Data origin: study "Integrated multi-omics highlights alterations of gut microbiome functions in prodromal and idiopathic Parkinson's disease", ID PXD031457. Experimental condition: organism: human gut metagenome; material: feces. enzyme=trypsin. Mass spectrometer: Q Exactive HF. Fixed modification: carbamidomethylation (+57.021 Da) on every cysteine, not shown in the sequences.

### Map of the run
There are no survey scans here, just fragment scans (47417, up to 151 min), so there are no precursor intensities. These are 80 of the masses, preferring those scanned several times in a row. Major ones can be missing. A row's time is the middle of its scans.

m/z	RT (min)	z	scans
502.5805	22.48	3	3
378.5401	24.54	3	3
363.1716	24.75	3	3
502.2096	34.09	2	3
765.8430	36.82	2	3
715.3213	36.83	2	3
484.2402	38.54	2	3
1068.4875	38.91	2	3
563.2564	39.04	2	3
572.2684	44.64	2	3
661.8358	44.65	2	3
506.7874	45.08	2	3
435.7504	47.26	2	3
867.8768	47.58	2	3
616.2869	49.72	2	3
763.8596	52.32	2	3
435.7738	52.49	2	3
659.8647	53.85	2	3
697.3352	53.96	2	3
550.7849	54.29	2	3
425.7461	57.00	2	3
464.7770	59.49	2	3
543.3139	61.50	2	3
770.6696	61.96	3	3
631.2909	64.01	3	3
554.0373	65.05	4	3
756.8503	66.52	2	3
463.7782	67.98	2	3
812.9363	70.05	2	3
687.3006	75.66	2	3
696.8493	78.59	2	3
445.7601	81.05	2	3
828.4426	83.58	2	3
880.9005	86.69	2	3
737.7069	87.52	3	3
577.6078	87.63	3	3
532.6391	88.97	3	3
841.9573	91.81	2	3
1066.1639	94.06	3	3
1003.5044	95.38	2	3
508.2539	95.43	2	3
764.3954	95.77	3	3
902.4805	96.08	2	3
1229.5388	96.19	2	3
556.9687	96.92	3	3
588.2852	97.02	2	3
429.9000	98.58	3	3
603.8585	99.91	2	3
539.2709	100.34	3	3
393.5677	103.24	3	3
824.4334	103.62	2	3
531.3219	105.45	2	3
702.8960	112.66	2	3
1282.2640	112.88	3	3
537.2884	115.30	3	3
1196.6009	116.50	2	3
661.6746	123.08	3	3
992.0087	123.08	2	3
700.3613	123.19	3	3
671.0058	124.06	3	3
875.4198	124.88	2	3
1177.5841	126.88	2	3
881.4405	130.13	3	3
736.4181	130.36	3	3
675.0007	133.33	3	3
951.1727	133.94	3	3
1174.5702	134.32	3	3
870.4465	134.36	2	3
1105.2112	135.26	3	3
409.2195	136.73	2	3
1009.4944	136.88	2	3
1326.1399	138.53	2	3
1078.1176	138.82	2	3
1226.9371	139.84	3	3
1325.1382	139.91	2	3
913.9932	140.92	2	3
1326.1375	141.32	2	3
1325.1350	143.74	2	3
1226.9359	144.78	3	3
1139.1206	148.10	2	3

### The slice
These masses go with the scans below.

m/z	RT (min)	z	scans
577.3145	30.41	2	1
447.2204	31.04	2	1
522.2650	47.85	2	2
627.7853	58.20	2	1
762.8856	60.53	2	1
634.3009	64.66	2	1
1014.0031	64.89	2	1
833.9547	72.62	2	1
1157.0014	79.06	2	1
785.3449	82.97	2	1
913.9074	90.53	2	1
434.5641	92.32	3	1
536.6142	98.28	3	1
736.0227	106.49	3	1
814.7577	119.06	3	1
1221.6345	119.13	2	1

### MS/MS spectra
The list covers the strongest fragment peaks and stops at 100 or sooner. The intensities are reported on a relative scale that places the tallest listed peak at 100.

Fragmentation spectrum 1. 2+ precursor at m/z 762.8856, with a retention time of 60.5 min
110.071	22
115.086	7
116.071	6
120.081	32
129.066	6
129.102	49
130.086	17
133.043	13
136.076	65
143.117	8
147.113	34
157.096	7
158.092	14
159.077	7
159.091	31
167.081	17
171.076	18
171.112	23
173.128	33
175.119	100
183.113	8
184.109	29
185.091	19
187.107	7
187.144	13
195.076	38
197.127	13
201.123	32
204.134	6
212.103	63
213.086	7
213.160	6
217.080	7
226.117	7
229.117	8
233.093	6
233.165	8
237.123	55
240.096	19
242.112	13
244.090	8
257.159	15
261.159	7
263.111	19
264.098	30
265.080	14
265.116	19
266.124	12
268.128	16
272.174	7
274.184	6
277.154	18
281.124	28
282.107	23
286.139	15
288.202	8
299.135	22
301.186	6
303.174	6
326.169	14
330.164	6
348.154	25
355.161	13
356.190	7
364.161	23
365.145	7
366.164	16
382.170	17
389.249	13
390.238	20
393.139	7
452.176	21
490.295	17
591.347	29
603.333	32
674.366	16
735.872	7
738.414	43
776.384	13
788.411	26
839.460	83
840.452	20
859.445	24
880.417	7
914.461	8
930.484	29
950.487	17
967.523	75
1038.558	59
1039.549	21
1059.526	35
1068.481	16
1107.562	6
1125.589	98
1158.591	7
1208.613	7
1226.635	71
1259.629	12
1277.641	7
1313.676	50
Assigned peaks:
175.119 y1+ +R
288.202 y2+ +L
389.249 y3+ +T
490.295 y4+ +T
591.347 y5+ +T
738.414 y6+ +F
839.460 y7+ +T
967.523 y8+ +Q
1038.558 y9+ +A
1125.589 y10+ +S
1226.635 y11+ +T
1313.676 y12+ +S
212.103 b2+ +NP
299.135 b3+ +S
158.092 y1-NH3+
950.487 y8-NH3+
1208.613 y11-H2O+
195.076 b2-NH3+
281.124 b3-H2O+
282.107 b3-NH3+
382.170 b4-H2O+
184.109 a2+
157.096 internal PS-CO
159.077 internal SA
167.081 internal PS-H2O
185.091 internal PS
268.128 internal PST-H2O
286.139 internal PST
120.081 imm(F)
Peptide call: NPSTSAQTFTTTLR
Chance of being right: 99%
Alternative assignments: none in contention

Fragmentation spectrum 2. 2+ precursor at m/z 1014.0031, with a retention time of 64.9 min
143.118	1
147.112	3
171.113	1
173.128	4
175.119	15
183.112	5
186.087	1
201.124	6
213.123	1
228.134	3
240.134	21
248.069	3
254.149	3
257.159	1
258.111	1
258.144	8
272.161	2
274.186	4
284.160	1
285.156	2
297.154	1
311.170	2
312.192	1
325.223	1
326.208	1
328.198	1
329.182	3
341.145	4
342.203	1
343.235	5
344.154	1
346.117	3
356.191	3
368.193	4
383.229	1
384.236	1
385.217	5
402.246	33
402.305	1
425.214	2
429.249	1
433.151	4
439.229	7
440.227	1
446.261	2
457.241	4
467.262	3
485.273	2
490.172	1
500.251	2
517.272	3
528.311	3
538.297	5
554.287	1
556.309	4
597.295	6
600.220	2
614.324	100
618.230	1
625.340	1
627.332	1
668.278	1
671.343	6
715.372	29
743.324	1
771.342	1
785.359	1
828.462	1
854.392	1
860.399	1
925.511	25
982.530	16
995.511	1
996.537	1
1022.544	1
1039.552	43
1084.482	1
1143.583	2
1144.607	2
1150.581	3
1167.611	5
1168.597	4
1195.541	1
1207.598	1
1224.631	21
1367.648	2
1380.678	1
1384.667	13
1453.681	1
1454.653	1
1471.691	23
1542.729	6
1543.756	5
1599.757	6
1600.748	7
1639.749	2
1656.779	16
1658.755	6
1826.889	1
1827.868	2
Assigned peaks:
175.119 y1+ +R
274.186 y2+ +V
402.246 y3+ +Q
517.272 y4+ +D
614.324 y5+ +P
715.372 y6+ +T
828.462 y7+ +L
925.511 y8+ +P
982.530 y9+ +G
1039.552 y10+ +G
1167.611 y11+ +Q
1224.631 y12+ +G
1384.667 y13+ +C
1471.691 y14+ +S
1542.729 y15+ +A
1599.757 y16+ +G
1656.779 y17+ +G
1826.889 y19+ +GL
201.124 b2+ +VT
258.144 b3+ +G
485.273 b6+ +LGG
556.309 b7+ +A
860.399 b10+ +SCG
257.159 y2-NH3+
384.236 y3-H2O+
385.217 y3-NH3+
500.251 y4-NH3+
597.295 y5-NH3+
1150.581 y11-NH3+
1207.598 y12-NH3+
1367.648 y13-NH3+
1453.681 y14-H2O+
1454.653 y14-NH3+
1639.749 y17-NH3+
183.112 b2-H2O+
240.134 b3-H2O+
467.262 b6-H2O+
538.297 b7-H2O+
785.359 b9-H2O+
1084.482 b13-H2O+
173.128 a2+
528.311 a7+
143.118 internal GL-CO
171.113 internal GL
186.087 internal GQ
228.134 internal QV
248.069 internal SC
254.149 internal TGL-H2O
272.161 internal TGL
285.156 internal GLGG
312.192 internal PLT
329.182 internal TGLG
341.145 internal PDQ
346.117 internal CGQ
433.151 internal SCGQ
1600.748 y16+ isotope
Peptide call: VTGLGGASCGQGGPLTPDQVR
Chance of being right: 99%
Alternative assignments: none in contention

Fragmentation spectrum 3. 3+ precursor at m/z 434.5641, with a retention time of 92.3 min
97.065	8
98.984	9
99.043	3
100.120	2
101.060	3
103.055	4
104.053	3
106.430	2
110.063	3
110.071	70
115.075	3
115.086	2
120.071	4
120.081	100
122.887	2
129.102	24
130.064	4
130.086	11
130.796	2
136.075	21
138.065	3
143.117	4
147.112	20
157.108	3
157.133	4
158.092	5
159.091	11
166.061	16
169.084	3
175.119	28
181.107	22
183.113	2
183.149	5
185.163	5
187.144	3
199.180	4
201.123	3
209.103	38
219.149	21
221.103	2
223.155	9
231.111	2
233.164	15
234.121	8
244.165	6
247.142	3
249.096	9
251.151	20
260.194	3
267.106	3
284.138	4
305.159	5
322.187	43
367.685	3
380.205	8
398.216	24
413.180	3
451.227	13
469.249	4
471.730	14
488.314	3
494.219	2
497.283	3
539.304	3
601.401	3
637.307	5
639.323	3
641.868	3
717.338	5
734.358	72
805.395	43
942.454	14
Assigned peaks:
175.119 y1+ +R
322.187 y2+ +F
451.227 y3+ +E
637.307 y4+ +W
734.358 y5+ +P
367.685 y5++
805.395 y6+ +A
942.454 y7+ +H
471.730 y7++
247.142 b2+ +VF
497.283 b4+ +IH
157.108 y1-H2O+
158.092 y1-NH3+
305.159 y2-NH3+
717.338 y5-NH3+
219.149 a2+
181.107 internal HA-CO
209.103 internal HA
223.155 internal IH-CO
251.151 internal IH
284.138 internal PW
398.216 internal FIH
413.180 internal PWE
110.071 imm(H)
120.081 imm(F)
159.091 imm(W)
Peptide call: VFIHAPWEFR
Chance of being right: 99%
Alternative assignments: none in contention

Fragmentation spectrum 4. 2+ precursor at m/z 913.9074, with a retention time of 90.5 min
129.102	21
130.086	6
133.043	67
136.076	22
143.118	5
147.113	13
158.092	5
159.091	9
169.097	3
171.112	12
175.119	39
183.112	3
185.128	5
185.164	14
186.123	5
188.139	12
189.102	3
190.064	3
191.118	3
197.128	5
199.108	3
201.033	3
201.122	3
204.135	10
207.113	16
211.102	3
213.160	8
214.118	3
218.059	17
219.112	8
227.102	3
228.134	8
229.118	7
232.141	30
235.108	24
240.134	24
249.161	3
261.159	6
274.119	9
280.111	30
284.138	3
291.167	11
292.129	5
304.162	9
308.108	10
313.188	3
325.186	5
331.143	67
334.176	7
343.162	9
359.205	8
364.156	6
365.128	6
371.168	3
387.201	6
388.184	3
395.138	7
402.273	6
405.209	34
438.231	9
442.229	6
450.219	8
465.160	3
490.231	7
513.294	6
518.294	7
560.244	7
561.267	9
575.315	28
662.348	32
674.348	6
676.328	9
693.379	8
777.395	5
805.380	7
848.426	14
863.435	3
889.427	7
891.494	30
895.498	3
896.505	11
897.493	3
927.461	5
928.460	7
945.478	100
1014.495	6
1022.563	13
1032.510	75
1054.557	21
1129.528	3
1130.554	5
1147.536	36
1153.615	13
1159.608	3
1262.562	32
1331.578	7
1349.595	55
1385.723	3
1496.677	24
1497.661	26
Assigned peaks:
175.119 y1+ +R
304.162 y2+ +E
405.209 y3+ +T
518.294 y4+ +I
575.315 y5+ +G
662.348 y6+ +S
848.426 y7+ +W
945.478 y8+ +P
1032.510 y9+ +S
1147.536 y10+ +D
1262.562 y11+ +D
1349.595 y12+ +S
1496.677 y13+ +F
171.112 b2+ +LG
331.143 b3+ +C
158.092 y1-NH3+
387.201 y3-H2O+
388.184 y3-NH3+
927.461 y8-H2O+
928.460 y8-NH3+
1014.495 y9-H2O+
1129.528 y10-H2O+
1331.578 y12-H2O+
143.118 a2+
190.064 internal GC-CO
207.113 internal FS-CO
218.059 internal GC
235.108 internal FS
274.119 internal WS
280.111 internal CF-CO
284.138 internal PW
308.108 internal CF
365.128 internal GCF
371.168 internal SPW
395.138 internal CFS
465.160 internal FSDD
133.043 imm(C(cam))
159.091 imm(W)
Peptide call: LGCFSDDSPWSGITER
Chance of being right: 99%
Alternative assignments: none in contention

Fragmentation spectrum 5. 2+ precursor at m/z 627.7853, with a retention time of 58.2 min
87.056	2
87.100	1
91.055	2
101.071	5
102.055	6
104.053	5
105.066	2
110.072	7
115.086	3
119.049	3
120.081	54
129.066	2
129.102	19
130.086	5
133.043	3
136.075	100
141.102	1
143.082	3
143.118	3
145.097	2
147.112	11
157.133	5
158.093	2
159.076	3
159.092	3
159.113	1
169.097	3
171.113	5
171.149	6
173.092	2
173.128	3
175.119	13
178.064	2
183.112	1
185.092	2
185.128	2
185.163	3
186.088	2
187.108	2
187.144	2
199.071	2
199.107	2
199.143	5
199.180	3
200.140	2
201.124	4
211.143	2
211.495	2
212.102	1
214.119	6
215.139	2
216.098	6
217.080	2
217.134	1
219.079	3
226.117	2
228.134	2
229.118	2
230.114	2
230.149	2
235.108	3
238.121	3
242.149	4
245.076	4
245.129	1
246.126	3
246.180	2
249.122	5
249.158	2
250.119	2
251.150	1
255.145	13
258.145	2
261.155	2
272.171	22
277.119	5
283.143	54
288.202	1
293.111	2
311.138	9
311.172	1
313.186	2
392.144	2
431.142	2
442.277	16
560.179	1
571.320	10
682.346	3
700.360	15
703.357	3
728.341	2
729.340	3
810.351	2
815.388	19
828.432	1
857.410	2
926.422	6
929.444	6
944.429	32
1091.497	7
Assigned peaks:
175.119 y1+ +R
272.171 y2+ +P
442.277 y4+ +GL
571.320 y5+ +E
700.360 y6+ +E
815.388 y7+ +D
944.429 y8+ +E
1091.497 y9+ +F
311.138 b2+ +YF
158.093 y1-NH3+
255.145 y2-NH3+
682.346 y6-H2O+
926.422 y8-H2O+
283.143 a2+
143.118 internal GL-CO
171.113 internal GL
211.143 internal LP
217.080 internal ED-CO
245.076 internal ED
249.122 internal FE-CO
277.119 internal FE
392.144 internal FED
431.142 internal DEEG
102.055 imm(E)
120.081 imm(F)
136.075 imm(Y)
Peptide call: YFEDEEGLPR
Chance of being right: 99%
Alternative assignments: none in contention

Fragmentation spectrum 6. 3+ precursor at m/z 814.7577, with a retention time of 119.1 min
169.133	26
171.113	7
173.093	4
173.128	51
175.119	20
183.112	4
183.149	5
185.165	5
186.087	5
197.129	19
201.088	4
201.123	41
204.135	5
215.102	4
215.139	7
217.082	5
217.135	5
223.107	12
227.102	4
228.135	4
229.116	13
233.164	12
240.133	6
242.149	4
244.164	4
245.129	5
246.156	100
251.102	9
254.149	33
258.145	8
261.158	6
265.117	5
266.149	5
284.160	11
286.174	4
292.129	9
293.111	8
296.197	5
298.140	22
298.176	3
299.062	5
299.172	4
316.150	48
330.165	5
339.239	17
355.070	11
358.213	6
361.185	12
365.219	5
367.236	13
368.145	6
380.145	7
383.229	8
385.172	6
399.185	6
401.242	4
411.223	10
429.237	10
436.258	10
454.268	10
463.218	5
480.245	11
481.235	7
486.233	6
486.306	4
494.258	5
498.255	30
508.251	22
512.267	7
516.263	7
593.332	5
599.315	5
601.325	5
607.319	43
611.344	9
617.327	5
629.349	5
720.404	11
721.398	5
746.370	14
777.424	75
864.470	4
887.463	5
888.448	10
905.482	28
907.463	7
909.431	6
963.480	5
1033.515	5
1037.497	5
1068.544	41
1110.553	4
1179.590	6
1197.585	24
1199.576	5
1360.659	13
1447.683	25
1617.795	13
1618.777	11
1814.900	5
Assigned peaks:
175.119 y1+ +R
246.156 y2+ +A
361.185 y3+ +D
508.251 y4+ +F
607.319 y5+ +V
720.404 y6+ +I
777.424 y7+ +G
905.482 y8+ +Q
1068.544 y9+ +Y
1197.585 y10+ +E
1360.659 y11+ +Y
1447.683 y12+ +S
1617.795 y14+ +GL
907.463 y16++ +PV
201.123 b2+ +TV
316.150 b3+ +D
429.237 b4+ +L
516.263 b5+ +S
629.349 b6+ +I
888.448 y8-NH3+
183.112 b2-H2O+
298.140 b3-H2O+
411.223 b4-H2O+
498.255 b5-H2O+
611.344 b6-H2O+
173.128 a2+
401.242 a4+
169.133 internal PV-CO
171.113 internal GL
186.087 internal QG
197.129 internal PV
215.102 internal VD
223.107 internal SY-CO
229.116 internal DL
240.133 internal GLS-H2O
251.102 internal SY
254.149 internal PVG
258.145 internal GLS
265.117 internal YE-CO
292.129 internal YQ
293.111 internal YE
298.176 internal SIP
299.172 internal QGI
367.236 internal IPVG
380.145 internal SYE
454.268 internal PVGLS
617.327 internal PVGLSY
Peptide call: TVDLSIPVGLSYEYQGIVFDAR
Chance of being right: 85%
Alternative assignments: TVDLSIPVGLSYEYQGLVFDAR, 15%
The sequence fits with Ile and with Leu.

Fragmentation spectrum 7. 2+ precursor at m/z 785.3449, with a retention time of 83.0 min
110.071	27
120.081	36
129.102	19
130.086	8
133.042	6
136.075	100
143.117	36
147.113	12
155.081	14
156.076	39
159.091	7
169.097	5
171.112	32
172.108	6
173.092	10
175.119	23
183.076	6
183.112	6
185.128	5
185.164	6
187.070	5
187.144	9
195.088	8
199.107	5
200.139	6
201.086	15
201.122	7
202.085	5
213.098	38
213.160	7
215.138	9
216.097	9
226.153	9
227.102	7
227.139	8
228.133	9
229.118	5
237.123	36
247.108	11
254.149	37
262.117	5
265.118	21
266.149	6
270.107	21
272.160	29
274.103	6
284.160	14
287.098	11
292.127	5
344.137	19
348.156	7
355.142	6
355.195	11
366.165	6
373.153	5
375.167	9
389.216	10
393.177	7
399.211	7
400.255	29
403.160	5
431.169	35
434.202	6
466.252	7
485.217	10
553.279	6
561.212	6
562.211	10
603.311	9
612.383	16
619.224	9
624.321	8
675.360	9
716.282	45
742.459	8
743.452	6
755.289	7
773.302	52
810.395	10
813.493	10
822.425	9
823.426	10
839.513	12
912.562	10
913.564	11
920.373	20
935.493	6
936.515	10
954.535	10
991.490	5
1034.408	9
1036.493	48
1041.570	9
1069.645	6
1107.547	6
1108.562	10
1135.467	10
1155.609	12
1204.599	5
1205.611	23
Assigned peaks:
156.076 y1+ +H
213.098 y2+ +G
344.137 y3+ +M
431.169 y4+ +S
562.211 y5+ +M
619.224 y6+ +G
716.282 y7+ +P
773.302 y8+ +G
920.373 y9+ +F
1034.408 y10+ +N
1135.467 y11+ +T
171.112 b2+ +GL
272.160 b3+ +T
195.088 y2-H2O+
755.289 y8-H2O+
254.149 b3-H2O+
143.117 a2+
155.081 internal GP
187.144 internal LT-CO
215.138 internal LT
216.097 internal TN
237.123 internal TY-CO
247.108 internal TY-H2O
262.117 internal NF
265.118 internal TY
348.156 internal TYT-H2O
366.165 internal TYT
373.153 internal PGMS
561.212 internal PGMSMG
110.071 imm(H)
120.081 imm(F)
136.075 imm(Y)
Peptide call: GLTYTNFGPGMSMGH
Chance of being right: 99%
Alternative assignments: none in contention

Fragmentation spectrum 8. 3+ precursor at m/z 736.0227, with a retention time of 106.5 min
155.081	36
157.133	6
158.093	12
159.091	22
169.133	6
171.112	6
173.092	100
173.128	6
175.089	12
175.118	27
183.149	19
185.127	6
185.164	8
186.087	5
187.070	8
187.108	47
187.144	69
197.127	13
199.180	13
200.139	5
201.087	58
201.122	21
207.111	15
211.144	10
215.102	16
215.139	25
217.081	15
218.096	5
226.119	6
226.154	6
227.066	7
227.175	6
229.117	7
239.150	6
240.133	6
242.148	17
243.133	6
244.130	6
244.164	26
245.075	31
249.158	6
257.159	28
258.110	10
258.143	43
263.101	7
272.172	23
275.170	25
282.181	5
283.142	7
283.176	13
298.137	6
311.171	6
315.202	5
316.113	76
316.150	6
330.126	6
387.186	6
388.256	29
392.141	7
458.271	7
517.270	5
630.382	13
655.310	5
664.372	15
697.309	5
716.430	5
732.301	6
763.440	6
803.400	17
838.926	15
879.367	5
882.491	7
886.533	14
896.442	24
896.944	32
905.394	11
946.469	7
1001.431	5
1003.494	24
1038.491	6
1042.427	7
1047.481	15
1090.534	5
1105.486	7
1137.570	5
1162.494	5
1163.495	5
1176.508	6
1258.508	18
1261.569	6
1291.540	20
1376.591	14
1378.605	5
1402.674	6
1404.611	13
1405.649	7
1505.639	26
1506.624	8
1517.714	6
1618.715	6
Assigned peaks:
275.170 y2+ +QK
388.256 y3+ +L
630.382 y5+ +EI
838.926 y14++
896.442 y15++ +D
1003.494 y17++ +DV
201.087 b2+ +AE
316.113 b3+ +D
257.159 y2-H2O+
258.143 y2-NH3+
173.092 a2+
258.110 internal DAA
330.126 internal DVD
896.944 y15++ isotope
Peptide call: AEDVDAAEDRELFDEILQK
Chance of being right: 90%
Alternative assignments: none in contention

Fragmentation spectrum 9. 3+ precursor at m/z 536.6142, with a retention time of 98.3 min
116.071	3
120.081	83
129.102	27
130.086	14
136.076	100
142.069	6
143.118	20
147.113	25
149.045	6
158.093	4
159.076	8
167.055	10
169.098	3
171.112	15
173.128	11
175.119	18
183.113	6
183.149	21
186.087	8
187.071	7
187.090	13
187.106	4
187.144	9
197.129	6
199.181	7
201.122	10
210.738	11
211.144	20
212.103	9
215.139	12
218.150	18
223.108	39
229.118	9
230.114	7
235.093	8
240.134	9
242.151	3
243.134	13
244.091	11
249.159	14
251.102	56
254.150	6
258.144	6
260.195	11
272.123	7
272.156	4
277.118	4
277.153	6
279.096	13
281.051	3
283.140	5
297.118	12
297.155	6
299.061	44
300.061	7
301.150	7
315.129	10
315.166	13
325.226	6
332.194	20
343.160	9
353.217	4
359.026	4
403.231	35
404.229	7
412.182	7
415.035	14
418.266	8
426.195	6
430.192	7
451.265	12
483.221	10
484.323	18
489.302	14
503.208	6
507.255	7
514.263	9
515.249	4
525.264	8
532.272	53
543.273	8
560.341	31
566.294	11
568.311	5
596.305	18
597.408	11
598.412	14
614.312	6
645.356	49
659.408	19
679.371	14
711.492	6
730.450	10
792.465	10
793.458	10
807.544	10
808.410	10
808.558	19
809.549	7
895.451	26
Assigned peaks:
147.113 y1+ +K
218.150 y2+ +A
332.194 y3+ +N
403.231 y4+ +A
532.272 y5+ +E
645.356 y6+ +I
808.410 y7+ +Y
895.451 y8+ +S
171.112 b2+ +IG
272.156 b3+ +T
543.273 b6+ +VGD
614.312 b7+ +A
129.102 y1-H2O+
130.086 y1-NH3+
201.122 y2-NH3+
315.166 y3-NH3+
514.263 y5-H2O+
515.249 y5-NH3+
254.150 b3-H2O+
353.217 b4-H2O+
525.264 b6-H2O+
596.305 b7-H2O+
143.118 a2+
240.134 internal GTV-H2O
244.091 internal GDA
258.144 internal GTV
272.123 internal VGD
297.118 internal EAN-H2O
315.129 internal EAN
343.160 internal VGDA
136.076 imm(Y)
Peptide call: IGTVGDAVSYIEANAK
Chance of being right: 99%
Alternative assignments: none in contention

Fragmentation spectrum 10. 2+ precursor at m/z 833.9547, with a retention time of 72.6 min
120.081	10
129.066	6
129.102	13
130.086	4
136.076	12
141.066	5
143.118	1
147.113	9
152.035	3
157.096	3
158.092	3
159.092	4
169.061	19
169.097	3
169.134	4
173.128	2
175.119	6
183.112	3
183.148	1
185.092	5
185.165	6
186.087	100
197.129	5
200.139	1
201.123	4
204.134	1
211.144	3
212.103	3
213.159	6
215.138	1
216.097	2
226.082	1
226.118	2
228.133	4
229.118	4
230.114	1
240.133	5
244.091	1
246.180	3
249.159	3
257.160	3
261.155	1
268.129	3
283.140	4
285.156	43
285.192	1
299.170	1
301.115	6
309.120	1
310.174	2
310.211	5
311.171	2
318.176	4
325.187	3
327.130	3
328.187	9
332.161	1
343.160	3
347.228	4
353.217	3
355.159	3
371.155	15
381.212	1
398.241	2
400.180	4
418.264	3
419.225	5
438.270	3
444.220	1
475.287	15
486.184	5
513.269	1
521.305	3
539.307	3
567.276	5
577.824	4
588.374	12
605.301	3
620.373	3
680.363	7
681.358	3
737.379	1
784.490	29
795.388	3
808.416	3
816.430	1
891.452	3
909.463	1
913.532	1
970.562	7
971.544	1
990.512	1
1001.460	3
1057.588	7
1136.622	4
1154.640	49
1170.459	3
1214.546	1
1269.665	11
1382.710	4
Assigned peaks:
147.113 y1+ +K
246.180 y2+ +V
347.228 y3+ +T
418.264 y4+ +A
475.287 y5+ +G
588.374 y6+ +I
784.490 y8+ +PV
913.532 y9+ +E
970.562 y10+ +G
1057.588 y11+ +S
1154.640 y12+ +P
577.824 y12++
1269.665 y13+ +D
186.087 b2+ +GQ
285.156 b3+ +V
398.241 b4+ +L
513.269 b5+ +D
129.102 y1-H2O+
130.086 y1-NH3+
1136.622 y12-H2O+
169.061 b2-NH3+
268.129 b3-NH3+
381.212 b4-NH3+
158.092 a2+
257.160 a3+
129.066 internal GA
157.096 internal PS-CO
169.134 internal PV-CO
173.128 internal TV-CO
183.112 internal TV-H2O
185.092 internal PS
185.165 internal VL-CO
197.129 internal PV
200.139 internal QV-CO
201.123 internal TV
212.103 internal GAT-H2O
213.159 internal VL
228.133 internal QV
229.118 internal LD
230.114 internal GAT
310.211 internal PVI
328.187 internal VLD
371.155 internal PSGE
438.270 internal PVIGA
567.276 internal PSGEPV
Peptide call: GQVLDPSGEPVIGATVK
Chance of being right: 99%
Alternative assignments: none in contention

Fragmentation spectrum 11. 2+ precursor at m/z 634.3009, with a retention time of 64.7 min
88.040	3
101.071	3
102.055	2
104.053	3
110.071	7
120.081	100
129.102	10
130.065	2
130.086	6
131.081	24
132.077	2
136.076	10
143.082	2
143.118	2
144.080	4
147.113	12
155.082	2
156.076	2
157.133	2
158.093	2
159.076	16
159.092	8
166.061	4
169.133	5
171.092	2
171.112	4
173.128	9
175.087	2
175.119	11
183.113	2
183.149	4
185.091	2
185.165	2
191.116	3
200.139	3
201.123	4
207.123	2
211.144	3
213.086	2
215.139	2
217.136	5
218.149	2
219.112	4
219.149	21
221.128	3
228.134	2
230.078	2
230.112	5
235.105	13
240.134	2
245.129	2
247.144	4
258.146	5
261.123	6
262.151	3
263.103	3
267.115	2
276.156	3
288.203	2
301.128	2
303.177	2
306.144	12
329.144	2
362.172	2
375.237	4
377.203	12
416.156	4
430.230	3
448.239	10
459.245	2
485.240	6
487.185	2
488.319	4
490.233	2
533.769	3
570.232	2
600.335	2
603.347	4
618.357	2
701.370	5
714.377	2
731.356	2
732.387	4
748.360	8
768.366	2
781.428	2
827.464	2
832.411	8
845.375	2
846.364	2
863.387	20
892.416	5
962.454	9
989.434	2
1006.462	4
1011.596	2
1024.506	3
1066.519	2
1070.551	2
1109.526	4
Assigned peaks:
147.113 y1+ +K
276.156 y2+ +E
377.203 y3+ +T
448.239 y4+ +A
748.360 y6+ +NW
863.387 y7+ +D
962.454 y8+ +V
1109.526 y9+ +F
159.076 b2+ +SA
306.144 b3+ +F
129.102 y1-H2O+
130.086 y1-NH3+
258.146 y2-H2O+
430.230 y4-H2O+
845.375 y7-H2O+
846.364 y7-NH3+
131.081 a2+
191.116 internal AF-CO
219.112 internal AF
219.149 internal FV-CO
230.078 internal DN
247.144 internal FV
301.128 internal NW
329.144 internal VDN
362.172 internal FVD
416.156 internal DNW
88.040 imm(D)
102.055 imm(E)
120.081 imm(F)
159.092 imm(W)
Peptide call: SAFVDNWATEK
Chance of being right: 99%
Alternative assignments: none in contention

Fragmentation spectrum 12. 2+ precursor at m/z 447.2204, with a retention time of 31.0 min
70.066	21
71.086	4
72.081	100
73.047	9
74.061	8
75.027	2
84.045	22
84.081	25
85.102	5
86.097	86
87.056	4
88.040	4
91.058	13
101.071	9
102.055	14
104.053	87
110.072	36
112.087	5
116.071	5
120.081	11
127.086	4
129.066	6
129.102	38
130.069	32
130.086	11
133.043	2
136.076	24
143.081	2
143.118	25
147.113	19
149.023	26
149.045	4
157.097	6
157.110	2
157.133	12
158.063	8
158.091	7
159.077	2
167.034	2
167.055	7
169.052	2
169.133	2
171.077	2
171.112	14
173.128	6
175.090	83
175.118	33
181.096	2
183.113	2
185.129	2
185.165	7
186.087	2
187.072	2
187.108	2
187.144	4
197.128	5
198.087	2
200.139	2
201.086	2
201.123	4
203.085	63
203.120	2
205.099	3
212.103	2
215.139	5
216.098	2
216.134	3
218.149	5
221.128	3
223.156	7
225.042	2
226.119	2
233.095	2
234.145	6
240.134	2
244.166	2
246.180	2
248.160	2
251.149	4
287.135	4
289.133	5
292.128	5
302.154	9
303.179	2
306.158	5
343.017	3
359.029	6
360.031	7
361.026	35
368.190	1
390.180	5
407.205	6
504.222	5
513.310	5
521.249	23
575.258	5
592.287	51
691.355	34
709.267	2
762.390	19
Assigned peaks:
175.118 y1+ +R
306.158 y2+ +M
407.205 y3+ +T
521.249 y4+ +N
592.287 y5+ +A
691.355 y6+ +V
762.390 y7+ +A
203.085 b2+ +MA
302.154 b3+ +V
157.110 y1-H2O+
158.091 y1-NH3+
289.133 y2-NH3+
390.180 y3-NH3+
504.222 y4-NH3+
575.258 y5-NH3+
175.090 a2+
143.118 internal AV-CO
171.112 internal AV
186.087 internal AN
198.087 internal NT-H2O
205.099 internal TM-CO
216.098 internal NT
233.095 internal TM
287.135 internal ANT
72.081 imm(V)
74.061 imm(T)
87.056 imm(N)
104.053 imm(M)
112.087 imm(R-NH3)
Peptide call: MAVANTMR
Chance of being right: 99%
Alternative assignments: none in contention

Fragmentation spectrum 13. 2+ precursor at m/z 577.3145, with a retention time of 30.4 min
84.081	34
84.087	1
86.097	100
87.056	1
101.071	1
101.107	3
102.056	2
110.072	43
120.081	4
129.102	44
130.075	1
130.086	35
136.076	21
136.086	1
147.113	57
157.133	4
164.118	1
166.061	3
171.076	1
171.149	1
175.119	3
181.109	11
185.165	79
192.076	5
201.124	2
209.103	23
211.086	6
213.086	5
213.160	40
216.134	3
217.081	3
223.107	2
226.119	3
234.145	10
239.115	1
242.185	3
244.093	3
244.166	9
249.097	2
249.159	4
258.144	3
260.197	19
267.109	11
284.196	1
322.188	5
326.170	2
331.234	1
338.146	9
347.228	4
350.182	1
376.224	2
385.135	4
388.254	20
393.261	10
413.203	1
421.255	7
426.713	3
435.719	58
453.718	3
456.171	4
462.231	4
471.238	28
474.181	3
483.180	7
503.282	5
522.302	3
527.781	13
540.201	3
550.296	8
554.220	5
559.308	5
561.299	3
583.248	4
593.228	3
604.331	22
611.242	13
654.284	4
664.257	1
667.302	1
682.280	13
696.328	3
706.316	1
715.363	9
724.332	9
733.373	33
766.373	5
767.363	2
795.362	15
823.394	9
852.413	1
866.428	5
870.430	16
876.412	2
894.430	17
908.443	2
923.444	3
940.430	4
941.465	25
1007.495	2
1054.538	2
Assigned peaks:
147.113 y1+ +K
260.197 y2+ +L
331.234 y3+ +A
388.254 y4+ +G
503.282 y5+ +D
604.331 y6+ +T
733.373 y7+ +E
870.430 y8+ +H
435.719 y8++
941.465 y9+ +A
471.238 y9++
527.781 y10++ +L
213.160 b2+ +VL
284.196 b3+ +A
421.255 b4+ +H
550.296 b5+ +E
766.373 b7+ +TD
823.394 b8+ +G
894.430 b9+ +A
129.102 y1-H2O+
130.086 y1-NH3+
242.185 y2-H2O+
715.363 y7-H2O+
852.413 y8-H2O+
426.713 y8-H2O++
462.231 y9-H2O++
876.412 b9-H2O+
185.165 a2+
393.261 a4+
522.302 a5+
181.109 internal AH-CO
209.103 internal AH
217.081 internal TD
239.115 internal HE-CO
244.093 internal DGA
249.097 internal HE-H2O
267.109 internal HE
322.188 internal LAH
338.146 internal AHE
483.180 internal HETD
84.081 imm(K-NH3)
86.097 imm(L/I)
101.107 imm(K)
102.056 imm(E)
110.072 imm(H)
Peptide call: VLAHETDGALK
Chance of being right: 99%
Alternative assignments: none in contention

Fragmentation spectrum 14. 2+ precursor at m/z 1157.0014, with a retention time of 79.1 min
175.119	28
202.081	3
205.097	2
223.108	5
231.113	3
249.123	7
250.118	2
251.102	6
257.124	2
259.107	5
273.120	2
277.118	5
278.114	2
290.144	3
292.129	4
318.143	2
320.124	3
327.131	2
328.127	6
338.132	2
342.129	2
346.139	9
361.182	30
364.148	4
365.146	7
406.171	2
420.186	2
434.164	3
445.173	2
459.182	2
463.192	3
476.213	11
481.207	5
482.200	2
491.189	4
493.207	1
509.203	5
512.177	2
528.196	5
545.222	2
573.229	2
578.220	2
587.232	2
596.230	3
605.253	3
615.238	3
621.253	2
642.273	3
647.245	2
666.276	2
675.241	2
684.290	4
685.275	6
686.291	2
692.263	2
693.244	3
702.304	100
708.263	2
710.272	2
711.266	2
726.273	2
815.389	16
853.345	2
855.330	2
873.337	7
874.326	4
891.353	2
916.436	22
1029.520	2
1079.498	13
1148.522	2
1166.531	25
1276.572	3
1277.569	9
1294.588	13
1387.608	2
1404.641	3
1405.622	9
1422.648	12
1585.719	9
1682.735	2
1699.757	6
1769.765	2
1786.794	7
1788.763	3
Assigned peaks:
175.119 y1+ +R
290.144 y2+ +D
361.182 y3+ +A
476.213 y4+ +D
605.253 y5+ +E
702.304 y6+ +P
815.389 y7+ +L
916.436 y8+ +T
1079.498 y9+ +Y
1166.531 y10+ +S
1294.588 y11+ +Q
1422.648 y12+ +Q
1585.719 y13+ +Y
1699.757 y14+ +N
1786.794 y15+ +S
277.118 b2+ +EF
364.148 b3+ +S
891.353 b7+
273.120 y2-NH3+
459.182 y4-NH3+
684.290 y6-H2O+
685.275 y6-NH3+
1148.522 y10-H2O+
1276.572 y11-H2O+
1277.569 y11-NH3+
1404.641 y12-H2O+
1405.622 y12-NH3+
1682.735 y14-NH3+
1769.765 y15-NH3+
259.107 b2-H2O+
346.139 b3-H2O+
509.203 b4-H2O+
596.230 b5-H2O+
710.272 b6-H2O+
711.266 b6-NH3+
873.337 b7-H2O+
874.326 b7-NH3+
249.123 a2+
202.081 internal SN
223.108 internal SY-CO
250.118 internal NY-CO
251.102 internal SY
257.124 internal QQ
278.114 internal NY
292.129 internal YQ
320.124 internal SYS-H2O
338.132 internal SYS
342.129 internal PED
365.146 internal YSN
406.171 internal NYQ
420.186 internal YQQ
493.207 internal SNYQ
528.196 internal PEDAD
Peptide call: EFSYSNYQQSYTLPEDADR
Chance of being right: 99%
Alternative assignments: none in contention

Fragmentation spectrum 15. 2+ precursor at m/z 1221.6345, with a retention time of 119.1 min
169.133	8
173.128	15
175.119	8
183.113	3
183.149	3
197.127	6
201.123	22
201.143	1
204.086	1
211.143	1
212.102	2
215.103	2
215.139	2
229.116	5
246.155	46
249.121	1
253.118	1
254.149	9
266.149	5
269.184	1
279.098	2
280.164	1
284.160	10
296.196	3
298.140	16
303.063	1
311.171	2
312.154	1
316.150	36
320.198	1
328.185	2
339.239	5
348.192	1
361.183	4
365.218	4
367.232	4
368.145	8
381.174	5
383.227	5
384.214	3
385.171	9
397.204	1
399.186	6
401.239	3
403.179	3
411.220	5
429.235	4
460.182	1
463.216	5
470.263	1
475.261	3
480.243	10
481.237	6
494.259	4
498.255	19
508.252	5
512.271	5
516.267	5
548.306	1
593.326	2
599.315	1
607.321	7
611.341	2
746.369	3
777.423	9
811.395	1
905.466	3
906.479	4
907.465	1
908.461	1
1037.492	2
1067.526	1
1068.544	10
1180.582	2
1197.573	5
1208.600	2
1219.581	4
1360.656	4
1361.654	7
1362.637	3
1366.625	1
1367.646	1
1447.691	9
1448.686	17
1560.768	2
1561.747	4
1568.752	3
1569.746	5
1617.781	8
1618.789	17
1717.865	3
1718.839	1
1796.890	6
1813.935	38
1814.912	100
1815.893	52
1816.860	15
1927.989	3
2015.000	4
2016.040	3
Same neutral mass as scan 6, at another charge and at about the same time. Shared peaks include that scan's y5+, y7+, y9+, y10+, y11+, y12+, y14+ and y16++.
Assigned peaks:
175.119 y1+ +R
246.155 y2+ +A
361.183 y3+ +D
508.252 y4+ +F
607.321 y5+ +V
777.423 y7+ +GI
1068.544 y9+ +YQ
1197.573 y10+ +E
1360.656 y11+ +Y
1447.691 y12+ +S
1560.768 y13+ +L
1617.781 y14+ +G
1813.935 y16+ +PV
907.465 y16++
201.123 b2+ +TV
316.150 b3+ +D
429.235 b4+ +L
516.267 b5+ +S
1796.890 y16-NH3+
183.113 b2-H2O+
298.140 b3-H2O+
411.220 b4-H2O+
498.255 b5-H2O+
611.341 b6-H2O+
173.128 a2+
401.239 a4+
169.133 internal PV-CO
183.149 internal IP-CO
197.127 internal PV
211.143 internal IP
215.103 internal VD
229.116 internal DL
254.149 internal PVG
328.185 internal VDL
367.232 internal IPVG
1361.654 y11+ isotope
Peptide call: TVDLSIPVGLSYEYQGIVFDAR
Chance of being right: 85%
Alternative assignments: TVDLSIPVGLSYEYQGLVFDAR, 15%
The sequence fits with Ile and with Leu.

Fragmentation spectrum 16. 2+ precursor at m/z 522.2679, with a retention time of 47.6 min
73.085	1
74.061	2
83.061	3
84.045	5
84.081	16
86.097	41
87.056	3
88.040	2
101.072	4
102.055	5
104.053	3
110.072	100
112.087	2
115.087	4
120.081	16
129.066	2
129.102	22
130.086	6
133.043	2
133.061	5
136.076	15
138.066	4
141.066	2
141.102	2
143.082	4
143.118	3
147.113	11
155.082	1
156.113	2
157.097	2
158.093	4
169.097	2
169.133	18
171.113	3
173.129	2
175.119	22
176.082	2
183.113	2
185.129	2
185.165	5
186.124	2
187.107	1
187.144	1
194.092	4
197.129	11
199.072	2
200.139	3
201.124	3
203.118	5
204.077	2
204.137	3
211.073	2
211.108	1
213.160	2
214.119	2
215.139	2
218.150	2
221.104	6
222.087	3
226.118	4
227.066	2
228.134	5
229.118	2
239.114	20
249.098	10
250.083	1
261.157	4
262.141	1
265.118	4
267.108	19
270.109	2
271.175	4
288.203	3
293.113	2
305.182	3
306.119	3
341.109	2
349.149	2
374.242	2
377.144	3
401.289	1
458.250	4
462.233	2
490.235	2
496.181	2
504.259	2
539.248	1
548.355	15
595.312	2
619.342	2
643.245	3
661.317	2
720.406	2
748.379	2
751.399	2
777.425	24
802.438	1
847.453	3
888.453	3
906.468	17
Assigned peaks:
175.119 y1+ +R
288.203 y2+ +L
401.289 y3+ +I
548.355 y4+ +F
720.406 y6+ +GD
777.425 y7+ +G
906.468 y8+ +E
267.108 b2+ +HE
496.181 b5+ +GGD
643.245 b6+ +F
158.093 y1-NH3+
271.175 y2-NH3+
888.453 y8-H2O+
249.098 b2-H2O+
306.119 b3-H2O+
239.114 a2+
374.242 internal FIL
377.144 internal GGDF
84.045 imm(E-H2O)
86.097 imm(L/I)
88.040 imm(D)
102.055 imm(E)
110.072 imm(H)
112.087 imm(R-NH3)
120.081 imm(F)
Peptide call: HEGGDFILR
Chance of being right: 98%
Alternative assignments: none in contention

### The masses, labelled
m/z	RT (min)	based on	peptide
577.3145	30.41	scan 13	VLAHETDGALK
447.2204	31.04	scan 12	MAVANTMR
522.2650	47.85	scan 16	HEGGDFILR
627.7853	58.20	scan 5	YFEDEEGLPR
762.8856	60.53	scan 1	NPSTSAQTFTTTLR
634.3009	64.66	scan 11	SAFVDNWATEK
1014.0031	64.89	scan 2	VTGLGGASCGQGGPLTPDQVR
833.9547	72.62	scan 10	GQVLDPSGEPVIGATVK
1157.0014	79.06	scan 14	EFSYSNYQQSYTLPEDADR
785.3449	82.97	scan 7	GLTYTNFGPGMSMGH
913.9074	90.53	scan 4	LGCFSDDSPWSGITER
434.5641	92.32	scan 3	VFIHAPWEFR
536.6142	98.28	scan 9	IGTVGDAVSYIEANAK
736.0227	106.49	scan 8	AEDVDAAEDRELFDEILQK
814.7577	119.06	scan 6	TVDLSIPVGLSYEYQGIVFDAR
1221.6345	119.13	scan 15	TVDLSIPVGLSYEYQGIVFDAR